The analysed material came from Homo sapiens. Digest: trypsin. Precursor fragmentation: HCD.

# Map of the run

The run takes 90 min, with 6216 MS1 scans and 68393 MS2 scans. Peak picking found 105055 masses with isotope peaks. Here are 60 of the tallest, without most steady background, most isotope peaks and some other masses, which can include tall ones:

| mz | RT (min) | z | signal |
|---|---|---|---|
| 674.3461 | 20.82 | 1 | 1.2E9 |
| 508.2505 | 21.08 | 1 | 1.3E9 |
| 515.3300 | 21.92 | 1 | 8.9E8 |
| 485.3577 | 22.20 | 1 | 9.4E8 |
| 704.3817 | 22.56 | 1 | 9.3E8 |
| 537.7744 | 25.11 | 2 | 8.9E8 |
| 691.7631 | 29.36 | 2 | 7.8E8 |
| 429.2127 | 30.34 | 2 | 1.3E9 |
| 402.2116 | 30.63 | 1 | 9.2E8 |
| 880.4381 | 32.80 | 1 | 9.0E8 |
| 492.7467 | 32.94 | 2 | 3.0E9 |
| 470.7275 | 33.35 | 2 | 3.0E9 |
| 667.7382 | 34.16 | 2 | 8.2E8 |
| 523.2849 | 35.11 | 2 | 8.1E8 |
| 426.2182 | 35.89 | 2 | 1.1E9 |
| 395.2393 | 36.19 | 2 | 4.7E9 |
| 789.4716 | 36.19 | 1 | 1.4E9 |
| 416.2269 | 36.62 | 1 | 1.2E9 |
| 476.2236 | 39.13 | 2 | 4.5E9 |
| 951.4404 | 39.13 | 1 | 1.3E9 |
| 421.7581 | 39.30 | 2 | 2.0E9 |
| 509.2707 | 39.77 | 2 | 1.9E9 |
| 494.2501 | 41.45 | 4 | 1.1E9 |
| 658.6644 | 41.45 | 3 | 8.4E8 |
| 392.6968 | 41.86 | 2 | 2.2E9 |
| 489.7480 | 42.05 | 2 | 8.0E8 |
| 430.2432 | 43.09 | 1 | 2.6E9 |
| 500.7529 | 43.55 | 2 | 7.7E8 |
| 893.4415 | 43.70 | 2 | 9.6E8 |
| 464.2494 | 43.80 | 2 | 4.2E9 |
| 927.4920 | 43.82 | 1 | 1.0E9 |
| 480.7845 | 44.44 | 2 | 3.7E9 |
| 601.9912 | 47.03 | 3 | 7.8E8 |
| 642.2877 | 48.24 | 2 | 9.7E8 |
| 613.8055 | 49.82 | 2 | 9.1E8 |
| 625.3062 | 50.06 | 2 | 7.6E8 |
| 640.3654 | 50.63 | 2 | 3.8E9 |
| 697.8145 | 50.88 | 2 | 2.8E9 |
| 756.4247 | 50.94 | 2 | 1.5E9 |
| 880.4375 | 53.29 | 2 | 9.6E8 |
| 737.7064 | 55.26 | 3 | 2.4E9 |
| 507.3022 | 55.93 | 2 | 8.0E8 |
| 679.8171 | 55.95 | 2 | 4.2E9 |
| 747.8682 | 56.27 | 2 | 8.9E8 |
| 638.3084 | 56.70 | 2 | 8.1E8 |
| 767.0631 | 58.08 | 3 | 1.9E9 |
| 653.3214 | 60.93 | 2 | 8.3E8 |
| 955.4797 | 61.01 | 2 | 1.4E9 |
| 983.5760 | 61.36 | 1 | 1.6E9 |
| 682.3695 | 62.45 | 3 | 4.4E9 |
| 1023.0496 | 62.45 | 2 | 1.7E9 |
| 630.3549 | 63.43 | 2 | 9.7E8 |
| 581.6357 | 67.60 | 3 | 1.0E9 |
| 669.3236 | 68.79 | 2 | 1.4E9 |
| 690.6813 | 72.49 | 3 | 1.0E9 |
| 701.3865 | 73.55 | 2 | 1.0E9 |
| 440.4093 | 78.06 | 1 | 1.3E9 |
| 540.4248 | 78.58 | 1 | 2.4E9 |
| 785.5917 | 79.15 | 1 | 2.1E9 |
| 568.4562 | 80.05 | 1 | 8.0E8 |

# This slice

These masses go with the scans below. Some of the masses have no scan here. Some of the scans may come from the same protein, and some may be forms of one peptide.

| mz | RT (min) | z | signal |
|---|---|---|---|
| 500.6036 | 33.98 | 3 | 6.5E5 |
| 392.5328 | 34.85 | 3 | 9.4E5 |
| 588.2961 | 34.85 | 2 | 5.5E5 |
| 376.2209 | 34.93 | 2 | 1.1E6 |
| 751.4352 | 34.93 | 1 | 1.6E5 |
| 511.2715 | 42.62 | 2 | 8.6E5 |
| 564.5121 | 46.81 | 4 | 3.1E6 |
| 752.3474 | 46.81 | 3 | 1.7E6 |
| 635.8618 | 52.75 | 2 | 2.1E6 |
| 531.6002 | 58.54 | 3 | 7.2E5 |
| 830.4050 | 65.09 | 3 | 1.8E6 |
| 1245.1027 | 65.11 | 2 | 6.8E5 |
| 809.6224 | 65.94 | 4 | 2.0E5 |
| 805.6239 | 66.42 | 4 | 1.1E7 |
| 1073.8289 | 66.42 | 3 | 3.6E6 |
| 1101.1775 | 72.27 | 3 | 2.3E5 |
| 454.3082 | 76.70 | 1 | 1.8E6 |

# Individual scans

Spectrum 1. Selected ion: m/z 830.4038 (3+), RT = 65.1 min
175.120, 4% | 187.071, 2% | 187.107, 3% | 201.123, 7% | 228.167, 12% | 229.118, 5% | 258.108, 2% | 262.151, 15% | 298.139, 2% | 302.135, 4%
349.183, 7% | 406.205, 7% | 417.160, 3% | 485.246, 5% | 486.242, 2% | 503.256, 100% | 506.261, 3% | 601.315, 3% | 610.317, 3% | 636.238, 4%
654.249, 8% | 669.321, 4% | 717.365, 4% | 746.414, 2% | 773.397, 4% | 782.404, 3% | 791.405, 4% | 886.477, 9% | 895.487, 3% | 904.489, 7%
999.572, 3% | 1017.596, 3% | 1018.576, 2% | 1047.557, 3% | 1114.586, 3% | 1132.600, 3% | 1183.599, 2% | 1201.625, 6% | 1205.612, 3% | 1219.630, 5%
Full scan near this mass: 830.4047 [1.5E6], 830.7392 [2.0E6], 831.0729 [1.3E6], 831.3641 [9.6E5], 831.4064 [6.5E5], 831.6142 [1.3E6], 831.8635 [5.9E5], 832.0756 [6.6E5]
Peak assignments: y1 = 175.120, internal-DA = 187.071, internal-SV = 187.107, a2 = 201.123, b2 = 229.118, internal-DAA = 258.108, y2 = 262.151, internal-DSV = 302.135, y3 = 349.183, y4 = 406.205, internal-DSVD = 417.160, y5-H2O = 485.246, y5 = 503.256, b12-H2O(2+) = 601.315, b12(2+) = 610.317, y6-H2O = 636.238, y6 = 654.249, b14(2+) = 717.365, b8-H2O = 773.397, b8 = 791.405, b9-H2O = 886.477, b9 = 904.489, b10-H2O = 999.572, b11-H2O = 1114.586, b11 = 1132.600, b12-H2O = 1201.625, b12 = 1219.630
Sequence: EVGTPHGIILDSVDAAFIC[+47.9847]PGSSR - 90%
Source protein: Hemopexin (HPX, P02790)

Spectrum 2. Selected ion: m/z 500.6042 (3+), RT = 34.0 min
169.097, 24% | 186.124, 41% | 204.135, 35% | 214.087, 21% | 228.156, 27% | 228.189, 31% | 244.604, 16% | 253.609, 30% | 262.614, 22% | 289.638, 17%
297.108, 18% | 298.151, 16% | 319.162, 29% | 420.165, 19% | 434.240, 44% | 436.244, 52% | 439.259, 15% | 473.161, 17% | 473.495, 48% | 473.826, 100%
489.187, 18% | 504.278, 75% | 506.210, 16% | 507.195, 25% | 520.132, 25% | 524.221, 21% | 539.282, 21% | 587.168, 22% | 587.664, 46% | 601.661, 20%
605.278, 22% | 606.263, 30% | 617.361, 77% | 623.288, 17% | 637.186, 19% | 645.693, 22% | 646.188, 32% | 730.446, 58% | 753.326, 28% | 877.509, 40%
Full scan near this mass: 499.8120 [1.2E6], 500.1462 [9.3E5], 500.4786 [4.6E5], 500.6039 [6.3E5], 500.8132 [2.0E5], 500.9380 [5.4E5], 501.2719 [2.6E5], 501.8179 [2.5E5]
Peak assignments: y1-H2O = 186.124, y1 = 204.135, b5-H2O(2+) = 253.609, b5(2+) = 262.614, y2 = 319.162, b4-NH3 = 420.165, y7(2+) = 439.259, y4 = 504.278, b5-H2O = 506.210, b5-NH3 = 507.195, b5 = 524.221, b6-H2O = 605.278, b6-NH3 = 606.263, y5 = 617.361, b6 = 623.288, y6 = 730.446, b7-NH3 = 753.326, y7 = 877.509
Sequence: QGHNSVFLIKGDK[+57.0215] - 40% / QGHNSVFLIK[+57.0215]GDK - 35%
The peaks do not settle the modification site.
Source protein: Hemopexin (HPX, P02790), if the peptide is right

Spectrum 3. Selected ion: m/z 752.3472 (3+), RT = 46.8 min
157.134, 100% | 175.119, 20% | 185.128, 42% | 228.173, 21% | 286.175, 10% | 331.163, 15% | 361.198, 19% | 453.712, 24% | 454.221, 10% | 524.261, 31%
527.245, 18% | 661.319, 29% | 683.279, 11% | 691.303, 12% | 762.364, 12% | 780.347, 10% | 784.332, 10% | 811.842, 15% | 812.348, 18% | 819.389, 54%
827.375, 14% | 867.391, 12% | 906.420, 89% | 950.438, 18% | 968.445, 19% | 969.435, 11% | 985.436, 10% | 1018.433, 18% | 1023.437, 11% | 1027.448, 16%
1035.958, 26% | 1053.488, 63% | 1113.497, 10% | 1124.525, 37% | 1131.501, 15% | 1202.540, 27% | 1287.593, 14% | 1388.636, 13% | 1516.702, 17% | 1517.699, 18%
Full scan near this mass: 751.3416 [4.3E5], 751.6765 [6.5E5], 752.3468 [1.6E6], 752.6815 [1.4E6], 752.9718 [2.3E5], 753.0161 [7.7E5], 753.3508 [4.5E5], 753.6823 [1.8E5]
Peak assignments: a2 = 157.134, y1 = 175.119, b2 = 185.128, b3 = 286.175, y4(2+) = 331.163, y2 = 361.198, y7(2+) = 453.712, y3 = 524.261, y8(2+) = 527.245, y4 = 661.319, y5 = 762.364, y6 = 819.389, y14(2+) = 827.375, b9 = 867.391, y7 = 906.420, b10-H2O = 950.438, b10 = 968.445, y17(2+) = 985.436, y18-NH3(2+) = 1027.448, y18(2+) = 1035.958, y8 = 1053.488, b11-H2O = 1113.497, y9 = 1124.525, b11 = 1131.501, b12 = 1202.540, y10 = 1287.593, y11 = 1388.636, y13 = 1516.702, y13+i = 1517.699
Sequence: ALTSDNHGATYAFSGTHYWR - 99%
Source protein: Hemopexin (HPX, P02790)

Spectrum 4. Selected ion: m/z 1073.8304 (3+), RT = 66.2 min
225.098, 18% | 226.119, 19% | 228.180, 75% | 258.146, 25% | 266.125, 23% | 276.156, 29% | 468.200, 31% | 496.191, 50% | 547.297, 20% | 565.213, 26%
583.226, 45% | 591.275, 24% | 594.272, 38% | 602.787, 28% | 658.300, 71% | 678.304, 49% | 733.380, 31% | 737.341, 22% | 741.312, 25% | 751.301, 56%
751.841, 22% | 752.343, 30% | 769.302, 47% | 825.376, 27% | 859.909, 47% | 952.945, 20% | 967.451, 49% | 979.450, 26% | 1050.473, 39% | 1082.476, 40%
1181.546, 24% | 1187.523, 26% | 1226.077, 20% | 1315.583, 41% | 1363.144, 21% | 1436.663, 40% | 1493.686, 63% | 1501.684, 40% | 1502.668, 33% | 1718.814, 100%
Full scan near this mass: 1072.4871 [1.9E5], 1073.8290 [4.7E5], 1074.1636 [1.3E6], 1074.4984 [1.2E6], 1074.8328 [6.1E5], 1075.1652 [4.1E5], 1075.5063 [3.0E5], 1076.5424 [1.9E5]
Peak assignments: internal-HS = 225.098, internal-PQ = 226.119, y2-H2O = 258.146, internal-HQ = 266.125, y2 = 276.156, a4 = 468.200, b4 = 496.191, internal-PIAHQ = 547.297, b5-H2O = 565.213, b5 = 583.226, y4 = 591.275, b10(2+) = 594.272, b11(2+) = 658.300, y5 = 678.304, internal-PIAHQW = 733.380, a6 = 741.312, b6-H2O = 751.301, b6 = 769.302, y6 = 825.376, y16(2+) = 859.909, y17(2+) = 952.945, y8 = 967.451, b8 = 979.450, b9 = 1050.473, y9 = 1082.476, y10 = 1181.546, b10 = 1187.523, y22(2+) = 1226.077, b11 = 1315.583, y13 = 1436.663, y14 = 1493.686, b12 = 1501.684, y16 = 1718.814
Sequence: DGWHSWPIAHQWPQGPSAVDAAFSWEEK - 99%
Source protein: Hemopexin (HPX, P02790)

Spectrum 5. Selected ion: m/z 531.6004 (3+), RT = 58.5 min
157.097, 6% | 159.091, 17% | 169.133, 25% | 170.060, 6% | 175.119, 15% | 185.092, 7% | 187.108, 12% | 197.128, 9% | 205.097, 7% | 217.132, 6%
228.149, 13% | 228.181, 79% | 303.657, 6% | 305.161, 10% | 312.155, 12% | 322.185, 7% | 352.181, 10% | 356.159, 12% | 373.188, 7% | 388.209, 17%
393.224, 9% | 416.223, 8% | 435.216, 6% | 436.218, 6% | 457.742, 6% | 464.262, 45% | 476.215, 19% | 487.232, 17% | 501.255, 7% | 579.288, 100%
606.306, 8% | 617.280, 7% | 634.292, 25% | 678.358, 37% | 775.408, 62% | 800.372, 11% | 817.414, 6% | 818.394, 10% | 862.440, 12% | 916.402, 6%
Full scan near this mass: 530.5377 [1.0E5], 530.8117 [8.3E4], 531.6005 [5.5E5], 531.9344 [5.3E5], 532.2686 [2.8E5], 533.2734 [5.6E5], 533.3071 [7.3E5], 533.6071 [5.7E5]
Peak assignments: internal-PS-CO = 157.097, imm W = 159.091, internal-PV-CO = 169.133, y1 = 175.119, internal-PS = 185.092, internal-PV = 197.128, y2-NH3 = 305.161, internal-PVD = 312.155, y2 = 322.185, b2-NH3 = 356.159, b2 = 373.188, y7(2+) = 388.209, y3 = 393.224, y4 = 464.262, b3 = 487.232, y5 = 579.288, a4 = 606.306, b4-NH3 = 617.280, b4 = 634.292, y6 = 678.358, y7 = 775.408, b6-H2O = 800.372, b6 = 818.394, y8 = 862.440
Sequence: WK[+58.0055]NFPSPVDAAFR - 75%
Source protein: Hemopexin (HPX, P02790), if the peptide is right

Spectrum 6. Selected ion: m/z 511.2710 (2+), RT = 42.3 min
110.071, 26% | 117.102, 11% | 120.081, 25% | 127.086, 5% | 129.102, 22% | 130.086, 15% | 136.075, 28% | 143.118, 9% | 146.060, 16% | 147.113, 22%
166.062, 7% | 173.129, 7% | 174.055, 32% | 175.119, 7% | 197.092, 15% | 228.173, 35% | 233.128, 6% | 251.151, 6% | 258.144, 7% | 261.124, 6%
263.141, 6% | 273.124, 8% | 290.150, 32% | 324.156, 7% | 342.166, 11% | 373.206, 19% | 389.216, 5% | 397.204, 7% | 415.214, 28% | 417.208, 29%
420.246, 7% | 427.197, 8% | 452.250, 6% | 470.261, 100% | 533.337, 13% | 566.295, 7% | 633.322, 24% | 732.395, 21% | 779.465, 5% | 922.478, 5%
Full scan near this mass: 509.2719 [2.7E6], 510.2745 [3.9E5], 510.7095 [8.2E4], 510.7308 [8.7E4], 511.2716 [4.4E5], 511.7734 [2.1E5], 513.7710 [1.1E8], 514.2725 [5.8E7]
Peak assignments: y1-H2O = 129.102, y1-NH3 = 130.086, imm Y = 136.075, y1 = 147.113, internal-YP-CO = 233.128, y2-H2O = 258.144, internal-YP = 261.124, internal-VY = 263.141, b2 = 290.150, internal-PPE = 324.156, y3 = 373.206, b3 = 389.216, y4-H2O = 452.250, y4 = 470.261, y5 = 633.322, y6 = 732.395, y7 = 922.478
Sequence: VW[+3.9949]VYPPEK - 90%
Source protein: Hemopexin (HPX, P02790)

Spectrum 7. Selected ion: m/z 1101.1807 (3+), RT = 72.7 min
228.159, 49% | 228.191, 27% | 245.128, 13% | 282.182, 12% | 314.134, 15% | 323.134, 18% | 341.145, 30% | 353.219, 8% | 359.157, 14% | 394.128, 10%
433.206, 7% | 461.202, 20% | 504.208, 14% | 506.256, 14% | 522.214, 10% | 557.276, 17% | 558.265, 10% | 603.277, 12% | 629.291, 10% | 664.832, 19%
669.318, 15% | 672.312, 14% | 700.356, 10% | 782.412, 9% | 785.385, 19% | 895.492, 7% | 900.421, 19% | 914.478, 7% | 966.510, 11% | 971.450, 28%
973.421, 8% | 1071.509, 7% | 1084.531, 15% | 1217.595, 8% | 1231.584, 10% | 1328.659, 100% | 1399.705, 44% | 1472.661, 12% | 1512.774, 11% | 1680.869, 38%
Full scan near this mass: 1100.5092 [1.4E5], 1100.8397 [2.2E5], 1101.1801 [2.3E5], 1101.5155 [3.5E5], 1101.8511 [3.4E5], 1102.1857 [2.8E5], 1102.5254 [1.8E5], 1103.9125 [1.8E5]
Peak assignments: internal-FP = 245.128, internal-PAI = 282.182, internal-PTD = 314.134, b3-H2O = 341.145, internal-PAIA = 353.219, b3 = 359.157, internal-DFPT = 461.202, b4-H2O = 504.208, b4 = 522.214, y5 = 557.276, b5-H2O = 603.277, internal-PTDFPA = 629.291, y12(2+) = 664.832, y6 = 672.312, y13(2+) = 700.356, y7 = 785.385, y8 = 900.421, y17(2+) = 914.478, y9 = 971.450, y10 = 1084.531, y11 = 1231.584, y12 = 1328.659, y13 = 1399.705, y14 = 1512.774, y16 = 1680.869
Sequence: ETQYVDYDFPTDFPAIAPFLADIDTSHGR - 99%
Source protein: Nidogen-2 (NID2, Q14112)

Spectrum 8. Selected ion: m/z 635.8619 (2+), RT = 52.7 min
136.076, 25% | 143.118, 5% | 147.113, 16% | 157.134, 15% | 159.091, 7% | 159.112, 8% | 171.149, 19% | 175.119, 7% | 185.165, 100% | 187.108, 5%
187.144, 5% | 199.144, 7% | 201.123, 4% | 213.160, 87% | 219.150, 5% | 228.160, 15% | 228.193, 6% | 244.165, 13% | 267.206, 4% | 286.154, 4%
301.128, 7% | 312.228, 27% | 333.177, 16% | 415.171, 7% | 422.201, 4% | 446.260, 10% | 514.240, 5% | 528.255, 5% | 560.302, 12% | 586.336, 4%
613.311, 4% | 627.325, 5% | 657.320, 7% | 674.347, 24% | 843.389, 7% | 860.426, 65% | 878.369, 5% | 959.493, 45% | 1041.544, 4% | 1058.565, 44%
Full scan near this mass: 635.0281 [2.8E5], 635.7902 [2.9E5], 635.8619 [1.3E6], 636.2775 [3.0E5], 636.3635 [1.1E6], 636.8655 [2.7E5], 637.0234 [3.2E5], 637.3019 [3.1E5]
Peak assignments: y1 = 147.113, imm W = 159.091, internal-VV-CO = 171.149, a2 = 185.165, internal-VV = 199.144, b2 = 213.160, internal-VW = 286.154, internal-WN = 301.128, b3 = 312.228, y3 = 333.177, internal-WNN = 415.171, y7-NH3(2+) = 422.201, y4 = 446.260, internal-VWNN = 514.240, internal-WNNI = 528.255, y5 = 560.302, y6-NH3 = 657.320, y6 = 674.347, y7 = 860.426, y8 = 959.493, y9-NH3 = 1041.544, y9 = 1058.565
Sequence: VIVVWNNIGEK - 99%
Source protein: Exostosin-like 2 (EXTL2, Q9UBQ6)

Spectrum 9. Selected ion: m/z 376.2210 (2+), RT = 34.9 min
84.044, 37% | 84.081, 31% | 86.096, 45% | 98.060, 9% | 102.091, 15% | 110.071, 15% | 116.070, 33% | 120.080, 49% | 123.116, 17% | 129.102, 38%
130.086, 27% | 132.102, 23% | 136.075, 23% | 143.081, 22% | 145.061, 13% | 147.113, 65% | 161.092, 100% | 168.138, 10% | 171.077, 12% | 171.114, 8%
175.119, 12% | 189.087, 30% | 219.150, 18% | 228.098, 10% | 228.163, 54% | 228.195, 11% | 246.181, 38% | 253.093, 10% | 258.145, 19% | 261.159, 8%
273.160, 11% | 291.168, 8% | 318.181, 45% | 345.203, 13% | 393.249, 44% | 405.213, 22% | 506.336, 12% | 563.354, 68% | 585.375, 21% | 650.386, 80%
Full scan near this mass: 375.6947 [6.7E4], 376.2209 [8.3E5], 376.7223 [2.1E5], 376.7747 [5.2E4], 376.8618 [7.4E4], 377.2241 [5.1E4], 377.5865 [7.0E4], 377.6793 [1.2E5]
Peak assignments: imm K-NH3 = 84.081, imm L/I = 86.096, imm F = 120.080, y1-H2O = 129.102, y1-NH3 = 130.086, internal-SG = 145.061, y1 = 147.113, a2 = 161.092, b2-H2O = 171.077, internal-GI = 171.114, b2 = 189.087, b3-H2O = 228.098, y2 = 246.181, internal-SGI = 258.145, internal-IF = 261.159, internal-GIF = 318.181, y3 = 393.249, internal-SGIF = 405.213, y4 = 506.336, y5 = 563.354, y6 = 650.386
Sequence: TSGIFVK - 99%
Source protein: Exostosin-like 2 (EXTL2, Q9UBQ6)

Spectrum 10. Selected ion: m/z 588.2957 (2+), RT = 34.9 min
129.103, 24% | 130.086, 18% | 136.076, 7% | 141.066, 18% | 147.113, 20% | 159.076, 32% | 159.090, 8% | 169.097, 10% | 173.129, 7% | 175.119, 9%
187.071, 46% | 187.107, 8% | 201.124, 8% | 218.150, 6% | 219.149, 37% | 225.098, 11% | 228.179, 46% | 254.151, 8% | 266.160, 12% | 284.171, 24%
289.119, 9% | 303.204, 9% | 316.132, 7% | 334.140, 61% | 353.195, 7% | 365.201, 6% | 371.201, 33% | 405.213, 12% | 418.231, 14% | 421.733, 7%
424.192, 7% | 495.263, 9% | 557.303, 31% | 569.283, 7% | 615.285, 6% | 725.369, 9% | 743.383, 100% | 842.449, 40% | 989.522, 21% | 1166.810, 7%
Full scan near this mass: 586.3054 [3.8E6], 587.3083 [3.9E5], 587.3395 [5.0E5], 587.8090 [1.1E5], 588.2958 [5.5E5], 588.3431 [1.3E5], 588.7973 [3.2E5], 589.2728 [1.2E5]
Peak assignments: y1-H2O = 129.103, y1-NH3 = 130.086, y1 = 147.113, a2 = 159.076, imm W = 159.090, b2 = 187.071, internal-SH = 225.098, y2-H2O = 266.160, y2 = 284.171, b3-H2O = 316.132, b3 = 334.140, y3-H2O = 353.195, y3 = 371.201, y6(2+) = 421.733, y7(2+) = 495.263, y4 = 557.303, y5-H2O = 725.369, y5 = 743.383, y6 = 842.449, y7 = 989.522
Sequence: GEFVWK[+58.0055]SHK - 75%
Source protein: Hemopexin (HPX, P02790), if the peptide is right

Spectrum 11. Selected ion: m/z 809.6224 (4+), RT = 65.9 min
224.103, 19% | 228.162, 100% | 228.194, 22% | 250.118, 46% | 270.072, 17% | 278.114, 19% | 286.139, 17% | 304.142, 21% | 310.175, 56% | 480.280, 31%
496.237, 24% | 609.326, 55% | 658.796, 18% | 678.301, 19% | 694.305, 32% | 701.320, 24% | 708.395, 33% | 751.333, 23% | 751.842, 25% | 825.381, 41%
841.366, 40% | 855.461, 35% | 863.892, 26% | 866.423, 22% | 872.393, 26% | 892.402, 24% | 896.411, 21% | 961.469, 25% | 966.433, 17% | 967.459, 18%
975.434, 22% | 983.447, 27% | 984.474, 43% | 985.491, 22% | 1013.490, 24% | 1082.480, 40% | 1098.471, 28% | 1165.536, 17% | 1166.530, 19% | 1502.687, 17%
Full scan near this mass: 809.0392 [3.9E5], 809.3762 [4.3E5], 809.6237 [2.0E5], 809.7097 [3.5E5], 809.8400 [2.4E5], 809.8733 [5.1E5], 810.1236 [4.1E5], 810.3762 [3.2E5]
Peak assignments: internal-AVD = 286.139, y5 = 678.301, b12(2+) = 751.333, b12(2+)+i = 751.842, y6 = 825.381, b14(2+) = 863.892, b15(2+) = 892.402, y7 = 896.411, y8 = 967.459, b17-H2O(2+) = 983.447, y9 = 1082.480
Sequence: DGWHSWPIAHQWPQGP[+15.9949]SAVDAAFSWEEK - 25% / DGWHSWPIAHQWPQGPSAVDAAFSW[+15.9949]EEK - 5%
The peaks do not settle the modification site.
Source protein: Hemopexin (HPX, P02790), if the peptide is right

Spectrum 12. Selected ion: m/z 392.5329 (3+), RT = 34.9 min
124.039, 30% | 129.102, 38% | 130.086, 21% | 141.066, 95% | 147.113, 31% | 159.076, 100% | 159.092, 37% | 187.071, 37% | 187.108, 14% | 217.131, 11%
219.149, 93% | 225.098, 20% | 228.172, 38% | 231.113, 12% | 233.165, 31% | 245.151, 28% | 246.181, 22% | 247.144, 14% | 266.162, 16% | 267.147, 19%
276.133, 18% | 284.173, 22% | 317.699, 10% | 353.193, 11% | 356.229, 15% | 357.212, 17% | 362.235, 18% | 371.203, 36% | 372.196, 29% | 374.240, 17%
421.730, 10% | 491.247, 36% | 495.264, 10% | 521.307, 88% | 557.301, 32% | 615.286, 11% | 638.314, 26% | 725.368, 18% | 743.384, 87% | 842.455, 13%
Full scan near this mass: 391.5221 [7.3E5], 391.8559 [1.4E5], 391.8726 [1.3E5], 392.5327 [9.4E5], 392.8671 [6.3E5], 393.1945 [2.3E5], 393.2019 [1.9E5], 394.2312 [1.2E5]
Peak assignments: y1-H2O = 129.102, y1-NH3 = 130.086, y1 = 147.113, a2 = 159.076, imm W = 159.092, b2 = 187.071, internal-FV-CO = 219.149, internal-SH = 225.098, internal-FV = 247.144, y2-H2O = 266.162, y2-NH3 = 267.147, y2 = 284.173, y3-H2O = 353.193, y3 = 371.203, y5(2+) = 372.196, y6(2+) = 421.730, y7(2+) = 495.264, y4 = 557.301, y5-H2O = 725.368, y5 = 743.384, y6 = 842.455
Sequence: GEFVWK[+58.0055]SHK - 75%
Source protein: Hemopexin (HPX, P02790), if the peptide is right

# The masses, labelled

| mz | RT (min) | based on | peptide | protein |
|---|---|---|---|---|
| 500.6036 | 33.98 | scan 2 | QGHNSVFLIKGDK[+57.0215] (only a guess) | HPX, if the peptide is right |
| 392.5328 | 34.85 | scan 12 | GEFVWK[+58.0055]SHK (uncertain) | HPX, if the peptide is right |
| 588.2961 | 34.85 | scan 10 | GEFVWK[+58.0055]SHK (uncertain) | HPX, if the peptide is right |
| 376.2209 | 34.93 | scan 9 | TSGIFVK | EXTL2 |
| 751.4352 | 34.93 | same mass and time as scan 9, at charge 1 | TSGIFVK | EXTL2 |
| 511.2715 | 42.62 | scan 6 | VW[+3.9949]VYPPEK | HPX |
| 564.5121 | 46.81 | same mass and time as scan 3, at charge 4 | ALTSDNHGATYAFSGTHYWR | HPX |
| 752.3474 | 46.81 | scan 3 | ALTSDNHGATYAFSGTHYWR | HPX |
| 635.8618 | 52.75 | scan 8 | VIVVWNNIGEK | EXTL2 |
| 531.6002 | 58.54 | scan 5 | WK[+58.0055]NFPSPVDAAFR (uncertain) | HPX, if the peptide is right |
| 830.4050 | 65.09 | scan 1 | EVGTPHGIILDSVDAAFIC[+47.9847]PGSSR | HPX |
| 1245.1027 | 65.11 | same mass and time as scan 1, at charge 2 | EVGTPHGIILDSVDAAFIC[+47.9847]PGSSR | HPX |
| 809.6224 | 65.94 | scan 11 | DGWHSWPIAHQWPQGP[+15.9949]SAVDAAFSWEEK (only a guess) | HPX, if the peptide is right |
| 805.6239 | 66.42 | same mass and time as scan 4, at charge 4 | DGWHSWPIAHQWPQGPSAVDAAFSWEEK | HPX |
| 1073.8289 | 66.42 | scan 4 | DGWHSWPIAHQWPQGPSAVDAAFSWEEK | HPX |
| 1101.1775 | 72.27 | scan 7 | ETQYVDYDFPTDFPAIAPFLADIDTSHGR | NID2 |
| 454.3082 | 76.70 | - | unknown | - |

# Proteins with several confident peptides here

- Scans 1, 3, 4 and 6: 4 peptides of Hemopexin (HPX, P02790). These scans cover residues 116-123, 265-284, 290-317 and 348-371 of its 462 residues. Scans 2, 5, 10, 11 and 12 may belong here too.
- Scans 8 and 9: 2 peptides of Exostosin-like 2 (EXTL2, Q9UBQ6). These scans cover residues 95-105 and 259-265 of its 330 residues.